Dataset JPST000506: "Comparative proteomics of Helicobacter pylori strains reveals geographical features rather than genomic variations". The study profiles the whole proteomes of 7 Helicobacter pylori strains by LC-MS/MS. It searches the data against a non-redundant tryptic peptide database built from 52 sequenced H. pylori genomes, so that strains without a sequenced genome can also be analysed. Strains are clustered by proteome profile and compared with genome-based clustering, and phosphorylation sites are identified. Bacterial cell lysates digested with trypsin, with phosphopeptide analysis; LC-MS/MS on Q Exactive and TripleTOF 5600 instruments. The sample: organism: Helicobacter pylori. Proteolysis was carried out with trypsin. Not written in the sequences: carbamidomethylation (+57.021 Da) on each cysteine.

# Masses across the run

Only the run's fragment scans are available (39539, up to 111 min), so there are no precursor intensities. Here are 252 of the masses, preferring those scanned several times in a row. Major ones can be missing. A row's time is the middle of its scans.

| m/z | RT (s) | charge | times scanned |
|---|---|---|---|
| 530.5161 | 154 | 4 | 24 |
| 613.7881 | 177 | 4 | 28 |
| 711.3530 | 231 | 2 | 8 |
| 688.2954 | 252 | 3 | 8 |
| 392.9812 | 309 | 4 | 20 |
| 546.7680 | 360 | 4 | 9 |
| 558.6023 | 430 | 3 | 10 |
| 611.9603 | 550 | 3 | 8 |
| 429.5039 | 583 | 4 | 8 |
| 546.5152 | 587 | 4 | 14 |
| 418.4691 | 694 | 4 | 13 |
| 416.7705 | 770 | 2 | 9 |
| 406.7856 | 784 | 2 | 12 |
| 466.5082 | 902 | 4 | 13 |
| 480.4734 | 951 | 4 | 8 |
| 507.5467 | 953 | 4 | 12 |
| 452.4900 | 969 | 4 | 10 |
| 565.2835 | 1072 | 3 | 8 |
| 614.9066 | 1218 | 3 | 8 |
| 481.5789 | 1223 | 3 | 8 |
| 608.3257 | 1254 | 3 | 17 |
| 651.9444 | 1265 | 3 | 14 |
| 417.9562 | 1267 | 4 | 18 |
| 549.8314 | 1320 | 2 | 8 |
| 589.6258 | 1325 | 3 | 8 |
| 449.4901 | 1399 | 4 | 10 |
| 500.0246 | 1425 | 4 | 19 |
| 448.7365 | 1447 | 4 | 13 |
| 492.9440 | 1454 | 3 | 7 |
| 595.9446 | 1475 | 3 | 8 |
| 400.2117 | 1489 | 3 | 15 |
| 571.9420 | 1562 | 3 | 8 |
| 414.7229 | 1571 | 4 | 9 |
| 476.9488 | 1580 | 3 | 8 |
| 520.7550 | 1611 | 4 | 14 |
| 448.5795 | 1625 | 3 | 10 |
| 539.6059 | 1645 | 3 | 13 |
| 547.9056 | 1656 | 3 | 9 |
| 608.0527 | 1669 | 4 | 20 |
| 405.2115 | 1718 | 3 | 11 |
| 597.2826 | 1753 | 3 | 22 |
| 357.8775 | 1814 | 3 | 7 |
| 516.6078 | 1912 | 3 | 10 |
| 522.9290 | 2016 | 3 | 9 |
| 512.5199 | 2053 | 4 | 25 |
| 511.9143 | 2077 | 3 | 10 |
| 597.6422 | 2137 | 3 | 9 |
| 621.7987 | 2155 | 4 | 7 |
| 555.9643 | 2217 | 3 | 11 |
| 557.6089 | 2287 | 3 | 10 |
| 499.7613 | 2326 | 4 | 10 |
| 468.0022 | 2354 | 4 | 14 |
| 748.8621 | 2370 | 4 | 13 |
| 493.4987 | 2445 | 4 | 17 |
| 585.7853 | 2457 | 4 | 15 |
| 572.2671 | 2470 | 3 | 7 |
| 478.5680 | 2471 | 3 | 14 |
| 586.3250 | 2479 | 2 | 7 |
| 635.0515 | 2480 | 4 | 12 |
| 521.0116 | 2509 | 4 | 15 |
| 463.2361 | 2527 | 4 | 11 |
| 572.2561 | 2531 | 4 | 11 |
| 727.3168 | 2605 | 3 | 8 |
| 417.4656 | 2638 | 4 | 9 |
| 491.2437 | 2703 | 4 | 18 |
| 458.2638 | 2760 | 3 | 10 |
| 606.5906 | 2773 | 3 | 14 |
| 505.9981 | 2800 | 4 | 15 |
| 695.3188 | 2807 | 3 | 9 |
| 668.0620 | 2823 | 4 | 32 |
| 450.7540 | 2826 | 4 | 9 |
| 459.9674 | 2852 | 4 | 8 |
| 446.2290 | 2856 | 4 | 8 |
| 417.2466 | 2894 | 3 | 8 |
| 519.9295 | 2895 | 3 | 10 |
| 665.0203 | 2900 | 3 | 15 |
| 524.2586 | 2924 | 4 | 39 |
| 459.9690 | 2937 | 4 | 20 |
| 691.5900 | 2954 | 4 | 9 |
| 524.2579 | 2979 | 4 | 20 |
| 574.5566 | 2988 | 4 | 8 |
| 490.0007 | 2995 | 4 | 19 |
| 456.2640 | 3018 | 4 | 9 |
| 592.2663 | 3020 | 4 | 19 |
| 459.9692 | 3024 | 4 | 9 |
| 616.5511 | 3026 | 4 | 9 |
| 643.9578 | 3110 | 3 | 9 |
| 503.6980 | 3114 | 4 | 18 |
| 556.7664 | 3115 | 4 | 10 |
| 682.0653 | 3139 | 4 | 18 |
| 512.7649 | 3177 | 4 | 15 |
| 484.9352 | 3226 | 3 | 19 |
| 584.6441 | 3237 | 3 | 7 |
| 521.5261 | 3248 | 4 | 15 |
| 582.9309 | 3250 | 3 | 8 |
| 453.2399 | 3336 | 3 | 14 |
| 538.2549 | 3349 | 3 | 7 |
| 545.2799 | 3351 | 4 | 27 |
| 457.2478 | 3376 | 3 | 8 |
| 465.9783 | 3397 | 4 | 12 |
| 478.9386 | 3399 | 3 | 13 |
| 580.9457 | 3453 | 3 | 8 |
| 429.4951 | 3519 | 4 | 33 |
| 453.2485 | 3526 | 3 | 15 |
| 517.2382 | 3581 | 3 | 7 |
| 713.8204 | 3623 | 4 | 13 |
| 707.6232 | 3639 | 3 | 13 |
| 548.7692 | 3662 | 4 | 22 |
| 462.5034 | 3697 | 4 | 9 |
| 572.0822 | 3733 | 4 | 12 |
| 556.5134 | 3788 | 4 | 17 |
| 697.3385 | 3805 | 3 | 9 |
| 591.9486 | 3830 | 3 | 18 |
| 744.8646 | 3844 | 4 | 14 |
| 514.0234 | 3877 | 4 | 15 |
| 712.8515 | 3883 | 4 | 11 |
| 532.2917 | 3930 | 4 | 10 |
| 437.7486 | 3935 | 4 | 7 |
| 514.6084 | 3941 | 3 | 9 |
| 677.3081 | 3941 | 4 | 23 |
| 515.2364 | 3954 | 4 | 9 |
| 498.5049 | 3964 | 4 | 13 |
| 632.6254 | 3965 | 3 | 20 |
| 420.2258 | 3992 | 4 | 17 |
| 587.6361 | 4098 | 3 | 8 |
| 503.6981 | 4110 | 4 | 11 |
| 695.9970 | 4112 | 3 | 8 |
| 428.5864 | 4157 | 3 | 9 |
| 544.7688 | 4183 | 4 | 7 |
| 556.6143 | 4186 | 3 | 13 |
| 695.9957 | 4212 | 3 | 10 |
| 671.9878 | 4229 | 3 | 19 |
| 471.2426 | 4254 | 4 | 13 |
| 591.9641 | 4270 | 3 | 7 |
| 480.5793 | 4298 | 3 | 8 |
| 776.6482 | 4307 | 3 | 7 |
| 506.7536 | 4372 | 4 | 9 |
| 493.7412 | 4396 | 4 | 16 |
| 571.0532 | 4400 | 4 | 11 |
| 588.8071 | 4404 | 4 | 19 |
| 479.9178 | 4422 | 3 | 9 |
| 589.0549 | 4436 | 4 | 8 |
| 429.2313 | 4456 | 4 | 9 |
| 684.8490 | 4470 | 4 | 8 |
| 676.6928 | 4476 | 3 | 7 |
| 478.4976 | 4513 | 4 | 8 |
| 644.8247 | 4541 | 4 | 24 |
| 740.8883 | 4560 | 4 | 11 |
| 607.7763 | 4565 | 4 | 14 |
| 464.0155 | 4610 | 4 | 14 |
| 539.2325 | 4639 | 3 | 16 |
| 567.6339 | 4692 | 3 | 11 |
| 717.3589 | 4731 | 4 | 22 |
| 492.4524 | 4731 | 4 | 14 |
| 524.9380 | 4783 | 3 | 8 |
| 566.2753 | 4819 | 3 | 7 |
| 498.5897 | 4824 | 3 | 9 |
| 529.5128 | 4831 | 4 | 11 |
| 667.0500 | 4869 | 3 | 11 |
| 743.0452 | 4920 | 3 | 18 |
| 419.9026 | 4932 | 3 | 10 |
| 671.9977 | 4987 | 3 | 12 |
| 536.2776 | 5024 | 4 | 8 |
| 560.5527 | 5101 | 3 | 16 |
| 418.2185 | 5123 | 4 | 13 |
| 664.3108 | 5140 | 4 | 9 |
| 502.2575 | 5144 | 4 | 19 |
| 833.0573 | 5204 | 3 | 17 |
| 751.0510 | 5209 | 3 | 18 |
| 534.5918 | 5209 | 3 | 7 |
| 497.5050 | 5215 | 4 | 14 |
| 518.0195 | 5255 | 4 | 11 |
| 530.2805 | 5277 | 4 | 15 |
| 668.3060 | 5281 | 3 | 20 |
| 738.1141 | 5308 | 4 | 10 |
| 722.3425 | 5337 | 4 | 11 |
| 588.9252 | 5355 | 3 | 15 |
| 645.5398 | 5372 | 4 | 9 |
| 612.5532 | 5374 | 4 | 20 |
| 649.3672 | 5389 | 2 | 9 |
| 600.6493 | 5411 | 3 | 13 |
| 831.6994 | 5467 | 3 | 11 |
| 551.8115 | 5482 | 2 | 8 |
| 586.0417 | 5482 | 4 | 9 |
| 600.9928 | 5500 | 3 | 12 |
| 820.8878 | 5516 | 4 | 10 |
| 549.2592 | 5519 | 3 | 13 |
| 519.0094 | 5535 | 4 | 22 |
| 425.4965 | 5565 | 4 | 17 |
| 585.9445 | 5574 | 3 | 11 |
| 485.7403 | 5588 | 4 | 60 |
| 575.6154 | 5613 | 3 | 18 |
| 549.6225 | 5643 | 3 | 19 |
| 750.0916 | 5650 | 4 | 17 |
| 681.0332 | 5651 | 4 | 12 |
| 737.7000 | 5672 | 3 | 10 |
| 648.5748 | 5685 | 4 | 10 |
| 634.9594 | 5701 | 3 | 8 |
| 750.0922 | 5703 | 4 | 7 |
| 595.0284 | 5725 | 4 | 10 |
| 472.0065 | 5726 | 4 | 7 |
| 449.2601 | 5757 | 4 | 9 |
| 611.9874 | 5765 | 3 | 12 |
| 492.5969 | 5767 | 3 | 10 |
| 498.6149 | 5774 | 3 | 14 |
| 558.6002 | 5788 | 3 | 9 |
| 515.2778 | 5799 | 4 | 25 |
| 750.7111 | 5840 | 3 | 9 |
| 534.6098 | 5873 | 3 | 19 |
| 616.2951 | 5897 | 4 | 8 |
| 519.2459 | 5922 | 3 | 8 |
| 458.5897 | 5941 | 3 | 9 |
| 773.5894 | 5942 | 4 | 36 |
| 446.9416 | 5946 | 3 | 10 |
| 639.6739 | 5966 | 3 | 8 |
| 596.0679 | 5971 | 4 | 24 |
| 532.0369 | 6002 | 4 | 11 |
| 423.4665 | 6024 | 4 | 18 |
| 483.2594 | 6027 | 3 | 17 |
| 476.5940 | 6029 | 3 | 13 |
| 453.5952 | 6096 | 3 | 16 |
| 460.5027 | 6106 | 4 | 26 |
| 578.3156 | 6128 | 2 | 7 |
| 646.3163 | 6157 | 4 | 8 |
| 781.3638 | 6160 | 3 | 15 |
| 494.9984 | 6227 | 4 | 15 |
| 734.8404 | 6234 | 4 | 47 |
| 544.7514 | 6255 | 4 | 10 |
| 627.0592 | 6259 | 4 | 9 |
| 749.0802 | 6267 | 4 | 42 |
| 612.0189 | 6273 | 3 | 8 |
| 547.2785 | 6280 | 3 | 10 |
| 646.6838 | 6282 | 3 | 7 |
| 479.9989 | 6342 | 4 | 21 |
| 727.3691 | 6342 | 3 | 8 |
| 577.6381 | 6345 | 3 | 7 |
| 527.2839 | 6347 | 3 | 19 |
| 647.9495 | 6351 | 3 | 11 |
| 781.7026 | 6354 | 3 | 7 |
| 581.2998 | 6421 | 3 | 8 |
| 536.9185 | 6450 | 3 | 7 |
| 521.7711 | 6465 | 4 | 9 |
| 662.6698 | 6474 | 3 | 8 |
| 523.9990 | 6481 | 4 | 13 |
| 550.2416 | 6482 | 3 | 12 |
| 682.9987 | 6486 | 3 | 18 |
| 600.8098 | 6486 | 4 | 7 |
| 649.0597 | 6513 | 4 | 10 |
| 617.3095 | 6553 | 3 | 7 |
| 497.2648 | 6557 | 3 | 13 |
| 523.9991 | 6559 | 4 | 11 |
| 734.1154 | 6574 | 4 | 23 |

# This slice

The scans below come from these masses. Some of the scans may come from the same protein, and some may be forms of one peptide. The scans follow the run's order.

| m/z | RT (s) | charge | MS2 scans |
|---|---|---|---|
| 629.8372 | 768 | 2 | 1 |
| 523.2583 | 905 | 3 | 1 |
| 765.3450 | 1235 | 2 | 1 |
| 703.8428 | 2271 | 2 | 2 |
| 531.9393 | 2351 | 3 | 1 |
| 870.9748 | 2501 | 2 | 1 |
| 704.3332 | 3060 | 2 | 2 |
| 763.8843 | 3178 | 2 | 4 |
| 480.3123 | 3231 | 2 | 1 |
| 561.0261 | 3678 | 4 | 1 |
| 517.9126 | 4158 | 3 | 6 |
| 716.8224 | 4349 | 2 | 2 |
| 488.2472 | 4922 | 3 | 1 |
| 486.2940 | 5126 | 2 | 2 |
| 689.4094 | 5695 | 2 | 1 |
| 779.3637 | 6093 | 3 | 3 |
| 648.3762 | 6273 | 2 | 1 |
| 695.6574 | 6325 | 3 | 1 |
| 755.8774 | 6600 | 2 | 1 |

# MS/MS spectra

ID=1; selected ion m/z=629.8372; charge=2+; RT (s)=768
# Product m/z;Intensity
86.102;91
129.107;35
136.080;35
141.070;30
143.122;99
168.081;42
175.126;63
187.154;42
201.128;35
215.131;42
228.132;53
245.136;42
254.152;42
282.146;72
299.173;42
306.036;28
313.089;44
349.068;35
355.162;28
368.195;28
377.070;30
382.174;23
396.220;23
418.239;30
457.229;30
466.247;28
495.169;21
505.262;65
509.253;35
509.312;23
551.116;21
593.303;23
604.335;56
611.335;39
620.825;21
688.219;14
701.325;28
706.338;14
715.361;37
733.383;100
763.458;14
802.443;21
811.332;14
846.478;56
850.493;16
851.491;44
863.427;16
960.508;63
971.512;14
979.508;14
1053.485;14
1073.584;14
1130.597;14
Peptide matches:
1) QGLNIEVSGVSR	firm
Fragment ions:
168.081 → b2-18
282.146 → b3-17
299.173 → b3
418.239 → y4
505.262 → y5
509.253 → b5-17
604.335 → y6
620.825 → precursor-18^2
715.361 → y7-18
733.383 → y7
846.478 → y8
960.508 → y9
979.508 → b10-18
1073.584 → y10
1130.597 → y11

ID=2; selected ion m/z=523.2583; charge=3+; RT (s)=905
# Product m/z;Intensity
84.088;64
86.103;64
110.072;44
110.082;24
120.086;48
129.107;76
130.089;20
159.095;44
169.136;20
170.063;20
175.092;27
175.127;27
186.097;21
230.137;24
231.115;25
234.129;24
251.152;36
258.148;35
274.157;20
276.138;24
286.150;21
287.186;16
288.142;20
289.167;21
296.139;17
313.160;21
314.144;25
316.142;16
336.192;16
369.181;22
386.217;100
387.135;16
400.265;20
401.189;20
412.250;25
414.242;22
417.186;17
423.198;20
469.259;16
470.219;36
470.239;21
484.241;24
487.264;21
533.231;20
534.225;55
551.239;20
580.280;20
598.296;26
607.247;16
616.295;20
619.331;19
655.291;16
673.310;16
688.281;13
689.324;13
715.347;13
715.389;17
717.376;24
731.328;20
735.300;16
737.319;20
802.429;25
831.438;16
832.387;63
Peptide matches:
1) GGAFQFKPAYDPNR	tentative
Fragment ions:
289.167 → y2
369.181 → y3-17
386.217 → y3
832.387 → y7

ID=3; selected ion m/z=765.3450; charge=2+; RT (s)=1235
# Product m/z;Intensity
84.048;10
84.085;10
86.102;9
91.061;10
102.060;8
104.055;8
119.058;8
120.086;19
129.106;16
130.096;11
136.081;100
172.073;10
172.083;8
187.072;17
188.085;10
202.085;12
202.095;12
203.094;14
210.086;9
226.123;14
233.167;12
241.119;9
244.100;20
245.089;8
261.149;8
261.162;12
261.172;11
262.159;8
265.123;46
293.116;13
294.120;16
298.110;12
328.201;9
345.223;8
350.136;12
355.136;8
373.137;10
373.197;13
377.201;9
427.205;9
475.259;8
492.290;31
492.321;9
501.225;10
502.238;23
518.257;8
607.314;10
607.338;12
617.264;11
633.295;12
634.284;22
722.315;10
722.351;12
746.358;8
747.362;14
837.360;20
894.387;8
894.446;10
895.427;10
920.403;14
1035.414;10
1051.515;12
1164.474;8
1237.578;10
Peptide matches:
1) YEGEGTFLDQENK	firm
Fragment ions:
129.106 → y1-18
136.081 → a1
244.100 → int GEG
261.162 → y2
265.123 → a2
293.116 → b2
350.136 → b3
373.137 → int DQE
501.225 → y4-17
518.257 → y4
633.295 → y5
746.358 → y6
1051.515 → y9
1237.578 → y11

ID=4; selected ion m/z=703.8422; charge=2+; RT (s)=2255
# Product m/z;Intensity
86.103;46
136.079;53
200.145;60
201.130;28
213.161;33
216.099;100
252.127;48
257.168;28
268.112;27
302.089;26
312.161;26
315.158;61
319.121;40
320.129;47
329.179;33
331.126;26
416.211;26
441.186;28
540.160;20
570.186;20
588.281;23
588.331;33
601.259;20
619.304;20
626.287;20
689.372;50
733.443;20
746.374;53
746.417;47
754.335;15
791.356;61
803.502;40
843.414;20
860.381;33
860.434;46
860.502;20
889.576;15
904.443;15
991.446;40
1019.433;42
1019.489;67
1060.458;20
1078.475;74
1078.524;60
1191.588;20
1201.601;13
Peptide matches:
1) TNLSMNGTWQVR	firm
Fragment ions:
216.099 → b2
257.168 → y2-17
312.161 → b3-17
329.179 → b3
416.211 → b4
588.331 → y4
689.372 → y5
746.374 → y6
843.414 → y7-17
860.434 → y7
991.446 → y8
1060.458 → y9-18
1078.524 → y9
1191.588 → y10

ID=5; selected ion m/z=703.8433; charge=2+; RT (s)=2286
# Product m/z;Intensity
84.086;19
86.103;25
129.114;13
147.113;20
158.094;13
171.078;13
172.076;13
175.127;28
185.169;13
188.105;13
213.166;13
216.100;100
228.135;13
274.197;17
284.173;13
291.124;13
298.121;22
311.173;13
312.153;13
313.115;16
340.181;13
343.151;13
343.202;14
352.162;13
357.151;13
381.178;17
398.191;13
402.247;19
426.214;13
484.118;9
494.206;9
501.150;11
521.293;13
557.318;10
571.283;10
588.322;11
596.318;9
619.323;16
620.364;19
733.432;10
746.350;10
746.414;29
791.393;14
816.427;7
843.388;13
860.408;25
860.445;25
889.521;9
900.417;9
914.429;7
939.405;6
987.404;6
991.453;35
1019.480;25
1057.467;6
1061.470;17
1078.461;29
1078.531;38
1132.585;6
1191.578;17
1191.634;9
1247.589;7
Same precursor as scan 4. Shared peaks include that scan's b2, y4, y7, y8, y9 and y10.
Peptide matches:
1) TNLSMNGTWQVR	firm
Fragment ions:
129.114 → immonium R
158.094 → y1-17
172.076 → int NG
175.127 → y1
188.105 → a2
216.100 → b2
228.135 → int NL
274.197 → y2
311.173 → b3-18
312.153 → b3-17
398.191 → b4-18
402.247 → y3
571.283 → y4-17
588.322 → y4
596.318 → y10^2
746.414 → y6
843.388 → y7-17
860.445 → y7
987.404 → b9-18
991.453 → y8
1061.470 → y9-17
1078.531 → y9
1191.578 → y10

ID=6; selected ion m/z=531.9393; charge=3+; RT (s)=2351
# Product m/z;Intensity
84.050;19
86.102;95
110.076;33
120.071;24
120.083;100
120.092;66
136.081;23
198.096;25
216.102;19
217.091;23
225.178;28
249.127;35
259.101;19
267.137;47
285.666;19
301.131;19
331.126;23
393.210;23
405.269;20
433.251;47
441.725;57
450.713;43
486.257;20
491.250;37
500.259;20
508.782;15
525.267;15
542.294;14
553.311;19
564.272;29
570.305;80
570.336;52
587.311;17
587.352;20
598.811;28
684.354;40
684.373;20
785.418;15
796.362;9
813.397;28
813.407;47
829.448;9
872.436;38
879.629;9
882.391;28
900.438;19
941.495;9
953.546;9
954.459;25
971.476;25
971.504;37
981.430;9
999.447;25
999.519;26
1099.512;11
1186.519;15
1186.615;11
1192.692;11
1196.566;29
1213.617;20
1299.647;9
Peptide matches:
1) RIYHNESVQSLFT	firm
Fragment ions:
120.083 → immonium F
216.102 → int QS
249.127 → y2-18
267.137 → y2
285.666 → b4^2
301.131 → int YH
331.126 → int NES
405.269 → a3
433.251 → b3
441.725 → b7-18^2
450.713 → b7^2
491.250 → b8-18^2
500.259 → b8^2
564.272 → b9^2
570.305 → b4
598.811 → b10-18^2
684.354 → b5
796.362 → b6-17
813.397 → b6
872.436 → a7
882.391 → b7-18
900.438 → b7
971.504 → a8
999.519 → b8
1196.566 → b10-18

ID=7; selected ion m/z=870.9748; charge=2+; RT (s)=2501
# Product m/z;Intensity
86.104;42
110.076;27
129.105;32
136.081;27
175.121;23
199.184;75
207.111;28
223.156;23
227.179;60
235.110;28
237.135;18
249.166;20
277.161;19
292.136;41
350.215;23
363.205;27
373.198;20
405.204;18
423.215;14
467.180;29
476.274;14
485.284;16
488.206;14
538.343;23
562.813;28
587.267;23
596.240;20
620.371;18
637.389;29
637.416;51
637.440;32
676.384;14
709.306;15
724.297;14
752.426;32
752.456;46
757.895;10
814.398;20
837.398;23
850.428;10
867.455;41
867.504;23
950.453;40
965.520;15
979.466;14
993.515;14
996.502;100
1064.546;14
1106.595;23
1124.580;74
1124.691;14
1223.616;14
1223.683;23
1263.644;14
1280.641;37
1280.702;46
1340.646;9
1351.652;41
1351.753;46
Peptide matches:
1) ILYAGVKEDDVHLLR	firm
Fragment ions:
175.121 → y1
199.184 → a2
207.111 → int YA-28
227.179 → b2
235.110 → int YA
237.135 → int VH
277.161 → int LY
350.215 → int VHL
488.206 → int KEDD
538.343 → y4
562.813 → y9^2
620.371 → y5-17
637.416 → y5
676.384 → y12^2
752.456 → y6
757.895 → y13^2
850.428 → y7-17
867.455 → y7
979.466 → y8-17
996.502 → y8
1106.595 → y9-18
1124.580 → y9
1223.683 → y10
1263.644 → y11-17
1280.702 → y11
1340.646 → b12
1351.753 → y12

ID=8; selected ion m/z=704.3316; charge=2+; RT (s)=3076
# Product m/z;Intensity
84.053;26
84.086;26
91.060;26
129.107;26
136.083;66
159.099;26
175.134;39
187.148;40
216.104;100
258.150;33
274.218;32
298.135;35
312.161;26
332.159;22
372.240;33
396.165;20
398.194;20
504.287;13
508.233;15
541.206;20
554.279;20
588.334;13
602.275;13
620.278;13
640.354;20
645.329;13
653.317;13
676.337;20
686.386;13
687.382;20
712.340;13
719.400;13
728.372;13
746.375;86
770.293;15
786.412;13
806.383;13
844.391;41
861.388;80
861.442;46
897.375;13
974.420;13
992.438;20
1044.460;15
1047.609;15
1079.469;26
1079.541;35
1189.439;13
Compared with scan 5, this peptide measures about 0.98 Da heavier. Recurring here: scan 5's b2 and y4. Shifted by that mass: scan 5's y8 to 992.438.
Peptide matches:
1) TNLSMN(+0.98)GTWQVR	firm
Fragment ions:
216.104 → b2
312.161 → b3-17
332.159 → int LSM
398.194 → b4-18
588.334 → y4
728.372 → y6-18
746.375 → y6
844.391 → y7-17
861.442 → y7
974.420 → y8-18
992.438 → y8
1079.469 → y9

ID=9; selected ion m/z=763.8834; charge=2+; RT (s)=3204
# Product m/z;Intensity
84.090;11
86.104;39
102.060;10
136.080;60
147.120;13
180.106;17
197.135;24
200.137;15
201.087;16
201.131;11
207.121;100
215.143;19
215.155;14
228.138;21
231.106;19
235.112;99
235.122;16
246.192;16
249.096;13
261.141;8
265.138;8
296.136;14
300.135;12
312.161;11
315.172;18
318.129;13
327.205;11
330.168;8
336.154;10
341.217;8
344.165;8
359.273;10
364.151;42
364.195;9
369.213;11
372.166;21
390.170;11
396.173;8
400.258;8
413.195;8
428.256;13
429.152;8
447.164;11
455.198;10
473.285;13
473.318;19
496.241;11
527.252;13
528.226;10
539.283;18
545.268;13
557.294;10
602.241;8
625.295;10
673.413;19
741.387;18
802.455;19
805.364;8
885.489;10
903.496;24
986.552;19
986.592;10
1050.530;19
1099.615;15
Peptide matches:
1) YAEIM(+15.99)TESLNIVK	firm
Fragment ions:
136.080 → a1
207.121 → a2
235.112 → b2
318.129 → int TES
327.205 → int NIV
330.168 → int ESL
336.154 → a3
341.217 → int LNI
359.273 → y3
364.151 → b3
390.170 → int EIM(+15.99)
473.318 → y4
673.413 → y6
802.455 → y7
885.489 → y8-18
903.496 → y8
986.552 → y9-64
1050.530 → y9
1099.615 → y10-64

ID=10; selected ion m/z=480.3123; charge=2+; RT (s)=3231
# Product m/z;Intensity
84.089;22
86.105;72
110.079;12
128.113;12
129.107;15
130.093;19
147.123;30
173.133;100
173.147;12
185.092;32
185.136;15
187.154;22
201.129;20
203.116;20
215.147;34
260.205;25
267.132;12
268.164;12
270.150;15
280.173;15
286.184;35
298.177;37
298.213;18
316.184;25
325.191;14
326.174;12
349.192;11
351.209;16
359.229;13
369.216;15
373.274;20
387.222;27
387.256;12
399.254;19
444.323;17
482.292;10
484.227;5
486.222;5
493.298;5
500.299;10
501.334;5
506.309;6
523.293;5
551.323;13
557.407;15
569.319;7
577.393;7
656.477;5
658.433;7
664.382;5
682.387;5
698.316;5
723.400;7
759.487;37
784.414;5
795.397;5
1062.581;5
Peptide matches:
1) SLTTLAIIK	firm
Fragment ions:
173.133 → a2
201.129 → b2
260.205 → y2
268.164 → int TLA-18
286.184 → int TLA
298.213 → int LAI
373.274 → y3
387.222 → int TTLA
444.323 → y4
557.407 → y5
569.319 → b6-18
658.433 → y6
682.387 → b7-18
759.487 → y7

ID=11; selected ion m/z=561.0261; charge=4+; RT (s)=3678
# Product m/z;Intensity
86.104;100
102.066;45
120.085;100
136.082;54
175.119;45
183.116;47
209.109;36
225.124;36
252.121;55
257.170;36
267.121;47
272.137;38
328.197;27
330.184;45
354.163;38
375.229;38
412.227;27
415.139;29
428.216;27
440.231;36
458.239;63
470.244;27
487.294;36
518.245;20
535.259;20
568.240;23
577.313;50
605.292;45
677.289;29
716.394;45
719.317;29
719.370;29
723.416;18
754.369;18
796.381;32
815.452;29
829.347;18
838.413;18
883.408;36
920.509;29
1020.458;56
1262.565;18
Peptide matches:
1) RDVSFNFIQNHSYTEVER	firm
Fragment ions:
175.119 → y1
272.137 → b2
440.231 → b4-18
458.239 → b4
577.313 → a5
605.292 → b5
719.370 → b6
796.381 → y6
883.408 → y7
1020.458 → y8
1262.565 → y10

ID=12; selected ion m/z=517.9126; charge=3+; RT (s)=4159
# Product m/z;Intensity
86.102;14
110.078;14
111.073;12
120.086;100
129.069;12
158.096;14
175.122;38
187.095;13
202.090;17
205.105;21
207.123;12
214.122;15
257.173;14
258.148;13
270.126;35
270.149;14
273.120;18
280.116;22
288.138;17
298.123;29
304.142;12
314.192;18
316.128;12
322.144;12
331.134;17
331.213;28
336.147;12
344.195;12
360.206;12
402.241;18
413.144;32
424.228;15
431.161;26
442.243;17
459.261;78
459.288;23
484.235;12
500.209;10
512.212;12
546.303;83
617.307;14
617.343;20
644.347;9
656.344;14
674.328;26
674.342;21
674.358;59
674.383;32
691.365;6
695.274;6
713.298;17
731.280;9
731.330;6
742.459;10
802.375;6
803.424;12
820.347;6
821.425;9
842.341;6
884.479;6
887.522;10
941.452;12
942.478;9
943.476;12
Peptide matches:
1) EWDVNSFGASGAGVR	firm
Fragment ions:
129.069 → int GA
158.096 → y1-17
175.122 → y1
214.122 → int VN
273.120 → int GASG
288.138 → a2
298.123 → b2-18
314.192 → y3-17
316.128 → b2
331.213 → y3
402.241 → y4
413.144 → b3-18
431.161 → b3
442.243 → y5-17
459.261 → y5
512.212 → b4-18
546.303 → y6
617.343 → y7
656.344 → y8-18
674.358 → y8
713.298 → b6-18
731.280 → b6
803.424 → y9-18
821.425 → y9

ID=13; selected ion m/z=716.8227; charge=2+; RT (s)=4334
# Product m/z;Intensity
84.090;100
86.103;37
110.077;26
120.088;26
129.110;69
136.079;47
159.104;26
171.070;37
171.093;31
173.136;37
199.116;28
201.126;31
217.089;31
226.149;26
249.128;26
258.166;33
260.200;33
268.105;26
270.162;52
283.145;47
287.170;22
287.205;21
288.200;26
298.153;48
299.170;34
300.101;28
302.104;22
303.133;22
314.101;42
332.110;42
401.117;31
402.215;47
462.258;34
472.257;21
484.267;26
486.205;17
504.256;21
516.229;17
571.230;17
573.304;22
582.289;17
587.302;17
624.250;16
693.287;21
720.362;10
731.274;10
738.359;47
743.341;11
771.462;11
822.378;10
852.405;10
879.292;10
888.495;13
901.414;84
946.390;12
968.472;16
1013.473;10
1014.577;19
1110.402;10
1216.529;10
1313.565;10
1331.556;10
Peptide matches:
1) TDDSLYFEDSLK	firm
Fragment ions:
217.089 → b2
260.200 → y2
314.101 → b3-18
332.110 → b3
401.117 → b4-18
462.258 → y4
573.304 → y5-18
720.362 → y6-18
738.359 → y6
901.414 → y7
1216.529 → y10
1313.565 → y11-18
1331.556 → y11

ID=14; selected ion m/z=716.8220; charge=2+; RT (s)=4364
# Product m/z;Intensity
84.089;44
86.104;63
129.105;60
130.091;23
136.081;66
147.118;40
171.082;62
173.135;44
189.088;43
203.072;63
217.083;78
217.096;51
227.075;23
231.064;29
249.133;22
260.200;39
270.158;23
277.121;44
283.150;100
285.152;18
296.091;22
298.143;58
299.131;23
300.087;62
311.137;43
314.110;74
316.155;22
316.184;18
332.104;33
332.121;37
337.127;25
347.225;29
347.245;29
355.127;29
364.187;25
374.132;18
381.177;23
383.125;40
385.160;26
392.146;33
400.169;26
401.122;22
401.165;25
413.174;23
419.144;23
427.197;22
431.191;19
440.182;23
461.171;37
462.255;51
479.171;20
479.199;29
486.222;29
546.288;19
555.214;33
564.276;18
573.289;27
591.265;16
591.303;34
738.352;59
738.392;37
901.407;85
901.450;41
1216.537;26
The same precursor as scan 13. Recurring here: that scan's b2, b3, y2, y4, y6 and y10.
Peptide matches:
1) TDDSLYFEDSLK	firm
Fragment ions:
129.105 → y1-18
130.091 → y1-17
147.118 → y1
189.088 → a2
217.083 → b2
260.200 → y2
298.143 → int DSL-18
314.110 → b3-18
316.155 → int DSL
332.104 → b3
347.225 → y3
364.187 → int SLY
374.132 → int FED-18
392.146 → int FED
401.122 → b4-18
419.144 → b4
440.182 → int YFE
462.255 → y4
555.214 → int YFED
573.289 → y5-18
591.303 → y5
738.352 → y6
901.450 → y7
1216.537 → y10

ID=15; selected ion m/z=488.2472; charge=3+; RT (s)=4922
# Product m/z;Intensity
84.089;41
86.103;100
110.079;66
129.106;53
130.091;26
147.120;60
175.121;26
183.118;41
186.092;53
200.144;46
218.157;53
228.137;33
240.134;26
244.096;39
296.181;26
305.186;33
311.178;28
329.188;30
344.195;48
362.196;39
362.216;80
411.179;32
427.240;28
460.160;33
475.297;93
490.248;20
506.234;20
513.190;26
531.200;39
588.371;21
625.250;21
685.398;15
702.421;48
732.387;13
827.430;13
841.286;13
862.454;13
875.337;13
Peptide matches:
1) ANESEVMNIIGSAK	firm
Fragment ions:
129.106 → y1-18
130.091 → y1-17
147.120 → y1
186.092 → b2
200.144 → y2-18
218.157 → y2
305.186 → y3
329.188 → int IGSA
344.195 → y4-18
362.196 → y4
475.297 → y5
513.190 → b5-18
531.200 → b5
588.371 → y6
685.398 → y7-17
702.421 → y7
875.337 → b8

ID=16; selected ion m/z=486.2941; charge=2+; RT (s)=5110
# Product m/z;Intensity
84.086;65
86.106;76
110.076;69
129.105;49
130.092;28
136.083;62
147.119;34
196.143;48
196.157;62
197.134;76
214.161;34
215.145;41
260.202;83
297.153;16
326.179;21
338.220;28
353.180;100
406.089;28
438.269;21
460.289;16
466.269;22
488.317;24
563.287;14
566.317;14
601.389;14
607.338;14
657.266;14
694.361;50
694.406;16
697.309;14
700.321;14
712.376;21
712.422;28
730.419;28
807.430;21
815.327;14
Peptide matches:
1) QIELLDLK	good
Fragment ions:
214.161 → a2
260.202 → y2
353.180 → b3-18
466.269 → b4-18
488.317 → y4
601.389 → y5
694.361 → b6-18
712.376 → b6
712.422 → y6-18
730.419 → y6
807.430 → b7-18

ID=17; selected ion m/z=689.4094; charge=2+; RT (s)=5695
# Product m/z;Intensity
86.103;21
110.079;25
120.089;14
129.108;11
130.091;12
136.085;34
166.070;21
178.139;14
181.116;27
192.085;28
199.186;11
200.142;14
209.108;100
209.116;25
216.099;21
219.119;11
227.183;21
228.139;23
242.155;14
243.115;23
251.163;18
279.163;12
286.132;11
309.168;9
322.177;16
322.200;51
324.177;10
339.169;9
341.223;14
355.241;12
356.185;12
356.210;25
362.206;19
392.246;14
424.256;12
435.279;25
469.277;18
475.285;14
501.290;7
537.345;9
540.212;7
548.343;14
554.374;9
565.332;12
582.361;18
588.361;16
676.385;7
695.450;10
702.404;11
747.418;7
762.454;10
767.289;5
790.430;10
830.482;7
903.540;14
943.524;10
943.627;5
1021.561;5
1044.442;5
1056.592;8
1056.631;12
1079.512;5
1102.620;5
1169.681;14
Peptide matches:
1) AHLLLQNILSQK	firm
Fragment ions:
130.091 → y1-17
209.108 → b2
322.177 → b3
356.185 → int LQN
362.206 → y3
435.279 → b4
469.277 → int LLQN
475.285 → y4
548.343 → b5
588.361 → y5
676.385 → b6
702.404 → y6
762.454 → a7
790.430 → b7
830.482 → y7
903.540 → b8
943.524 → y8
1056.631 → y9
1169.681 → y10

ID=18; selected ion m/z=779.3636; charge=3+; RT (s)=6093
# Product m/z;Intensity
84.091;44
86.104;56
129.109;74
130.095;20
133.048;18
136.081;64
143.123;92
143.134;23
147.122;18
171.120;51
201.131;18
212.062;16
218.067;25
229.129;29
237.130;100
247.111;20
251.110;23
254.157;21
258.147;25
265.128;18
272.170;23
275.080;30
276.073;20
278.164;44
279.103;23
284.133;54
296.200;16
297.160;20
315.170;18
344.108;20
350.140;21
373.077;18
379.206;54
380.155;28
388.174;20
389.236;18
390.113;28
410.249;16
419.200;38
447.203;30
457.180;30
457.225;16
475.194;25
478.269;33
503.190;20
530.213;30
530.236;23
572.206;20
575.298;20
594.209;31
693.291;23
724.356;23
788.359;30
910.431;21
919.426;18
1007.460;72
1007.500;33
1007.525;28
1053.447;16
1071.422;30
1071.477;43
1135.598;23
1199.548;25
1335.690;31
Peptide matches:
1) GLTYDCGGLSLKPADYM(+15.99)VTMK	good
Fragment ions:
143.123 → a2
254.157 → b3-18
258.147 → int GLS
272.170 → b3
275.080 → int CGG
278.164 → y2
315.170 → int GGLS
350.140 → int ADY
379.206 → y3
390.113 → int DCGG
478.269 → y4
693.291 → int PADYM(+15.99)V
788.359 → y6
910.431 → y8-64
919.426 → b9-18
1007.500 → y9-64
1053.447 → y9-18
1071.477 → y9
1199.548 → y10
1335.690 → y12-64

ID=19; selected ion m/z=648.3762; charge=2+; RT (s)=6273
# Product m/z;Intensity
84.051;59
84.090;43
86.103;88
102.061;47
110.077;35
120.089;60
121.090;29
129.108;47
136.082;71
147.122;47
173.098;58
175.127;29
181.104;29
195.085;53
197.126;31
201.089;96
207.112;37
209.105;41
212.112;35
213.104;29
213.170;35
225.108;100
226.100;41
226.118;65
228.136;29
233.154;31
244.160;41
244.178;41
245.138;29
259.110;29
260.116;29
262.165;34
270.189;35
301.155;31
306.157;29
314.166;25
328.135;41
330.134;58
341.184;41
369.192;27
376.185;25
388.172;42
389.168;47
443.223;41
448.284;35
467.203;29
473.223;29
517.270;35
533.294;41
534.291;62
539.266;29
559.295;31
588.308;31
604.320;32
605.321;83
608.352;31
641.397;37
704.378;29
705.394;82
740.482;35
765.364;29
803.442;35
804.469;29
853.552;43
Peptide matches:
1) AEEILVGIINPK	firm
Fragment ions:
173.098 → a2
201.089 → b2
244.160 → y2
330.134 → b3
341.184 → y3-17
443.223 → b4
641.397 → y6
740.482 → y7
853.552 → y8

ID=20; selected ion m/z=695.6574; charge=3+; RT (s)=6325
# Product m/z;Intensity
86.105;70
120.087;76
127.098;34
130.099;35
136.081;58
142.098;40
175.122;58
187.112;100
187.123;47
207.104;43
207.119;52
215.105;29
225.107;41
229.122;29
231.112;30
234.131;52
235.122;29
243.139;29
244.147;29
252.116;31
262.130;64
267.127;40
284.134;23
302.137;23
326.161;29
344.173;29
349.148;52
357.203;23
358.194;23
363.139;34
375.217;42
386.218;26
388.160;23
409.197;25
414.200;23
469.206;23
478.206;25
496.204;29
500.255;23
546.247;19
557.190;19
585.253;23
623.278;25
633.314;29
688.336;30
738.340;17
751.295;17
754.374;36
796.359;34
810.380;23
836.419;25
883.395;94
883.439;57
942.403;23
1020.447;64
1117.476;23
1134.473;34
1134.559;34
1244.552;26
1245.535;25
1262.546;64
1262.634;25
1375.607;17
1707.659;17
Compared with scan 11, this peptide measures about 156.12 Da lighter. Recurring here: that scan's y1, y7, y8 and y10.
Peptide matches:
1) DVSFNFIQNHSYTEVER	firm
Fragment ions:
175.122 → y1
187.112 → a2
215.105 → b2
284.134 → b3-18
302.137 → b3
349.148 → int SFN
386.218 → y3-17
388.160 → int HSY
623.278 → y10-17^2
633.314 → y5
688.336 → y11^2
796.359 → y6
810.380 → y13-17^2
883.395 → y7
883.439 → y14-18^2
1020.447 → y8
1117.476 → y9-17
1134.559 → y9
1244.552 → y10-18
1245.535 → y10-17
1262.546 → y10
1375.607 → y11

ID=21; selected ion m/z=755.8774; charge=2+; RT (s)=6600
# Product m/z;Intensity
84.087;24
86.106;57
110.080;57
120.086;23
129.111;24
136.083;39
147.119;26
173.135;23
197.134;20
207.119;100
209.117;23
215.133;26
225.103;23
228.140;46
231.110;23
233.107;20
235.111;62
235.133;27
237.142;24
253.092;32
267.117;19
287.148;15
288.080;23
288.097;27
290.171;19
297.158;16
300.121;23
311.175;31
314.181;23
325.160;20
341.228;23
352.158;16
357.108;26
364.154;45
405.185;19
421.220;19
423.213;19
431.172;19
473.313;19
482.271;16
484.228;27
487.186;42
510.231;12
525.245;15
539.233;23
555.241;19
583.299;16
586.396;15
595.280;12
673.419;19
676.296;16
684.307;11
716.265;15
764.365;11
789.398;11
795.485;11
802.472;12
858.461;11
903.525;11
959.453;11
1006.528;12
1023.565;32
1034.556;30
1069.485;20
Against scan 9, this peptide measures about 16.01 Da lighter. The peaks in common include that scan's b2, b3, y4, y6 and y7.
Peptide matches:
1) YAEIMTESLNIVK	firm
Fragment ions:
207.119 → a2
235.111 → b2
364.154 → b3
473.313 → y4
586.396 → y5
673.419 → y6
802.472 → y7
903.525 → y8
1034.556 → y9

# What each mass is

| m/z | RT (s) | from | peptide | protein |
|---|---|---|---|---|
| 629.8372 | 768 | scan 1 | QGLNIEVSGVSR | Penicillin-binding protein 2 (A0AAE7PKP7) |
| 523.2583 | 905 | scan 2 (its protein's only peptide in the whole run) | GGAFQFKPAYDPNR (uncertain) | Outer membrane beta-barrel protein HofG (A0AB37UY95), if the peptide is right (rests on one peptide) |
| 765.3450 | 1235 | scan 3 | YEGEGTFLDQENK | a variant or close relative of pepA |
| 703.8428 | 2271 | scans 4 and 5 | TNLSMNGTWQVR | crdA |
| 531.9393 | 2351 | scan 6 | RIYHNESVQSLFT | prs |
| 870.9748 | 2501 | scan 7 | ILYAGVKEDDVHLLR | pepA |
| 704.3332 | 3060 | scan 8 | TNLSMN(+0.98)GTWQVR | crdA |
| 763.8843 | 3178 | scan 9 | YAEIM(+15.99)TESLNIVK | pepA |
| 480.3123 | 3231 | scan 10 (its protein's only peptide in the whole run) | SLTTLAIIK | 16S rRNA (Guanine(966)-N(2))-methyltransferase RsmD (A0A2A6XHI6) (rests on one peptide) |
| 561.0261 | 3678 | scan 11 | RDVSFNFIQNHSYTEVER | Penicillin-binding protein 2 (A0AAE7PKP7) |
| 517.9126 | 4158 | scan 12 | EWDVNSFGASGAGVR | pepA |
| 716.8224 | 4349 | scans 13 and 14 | TDDSLYFEDSLK | trmB |
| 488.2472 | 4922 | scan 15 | ANESEVMNIIGSAK | prs |
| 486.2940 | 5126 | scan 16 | QIELLDLK | trmB |
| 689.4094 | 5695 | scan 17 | AHLLLQNILSQK | trmB |
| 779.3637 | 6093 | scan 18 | GLTYDCGGLSLKPADYM(+15.99)VTMK | pepA |
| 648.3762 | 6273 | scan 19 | AEEILVGIINPK | Penicillin-binding protein 2 (A0AAE7PKP7) |
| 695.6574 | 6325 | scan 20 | DVSFNFIQNHSYTEVER | Penicillin-binding protein 2 (A0AAE7PKP7) |
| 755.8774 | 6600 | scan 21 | YAEIMTESLNIVK | pepA |

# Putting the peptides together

- Scans 1, 11, 19 and 20: 4 peptides of Penicillin-binding protein 2 (HG562_07840, A0AAE7PKP7). These scans cover residues 166-177, 229-246 and 277-288 of its 615 residues.
- Scans 3, 7, 9, 12, 18 and 21: 5 peptides of Cytosol aminopeptidase (pepA, O25294) or of its close relatives.
- Scans 6 and 15: 2 peptides of Ribose-phosphate pyrophosphokinase (prs, P56184). These scans cover residues 206-219 and 306-318 of its 318 residues.
- Scans 13, 14, 16 and 17: 3 peptides of tRNA (guanine-N(7)-)-methyltransferase (trmB, A0AAE7P7W1). These scans cover residues 161-168, 231-242 and 379-390 of its 393 residues.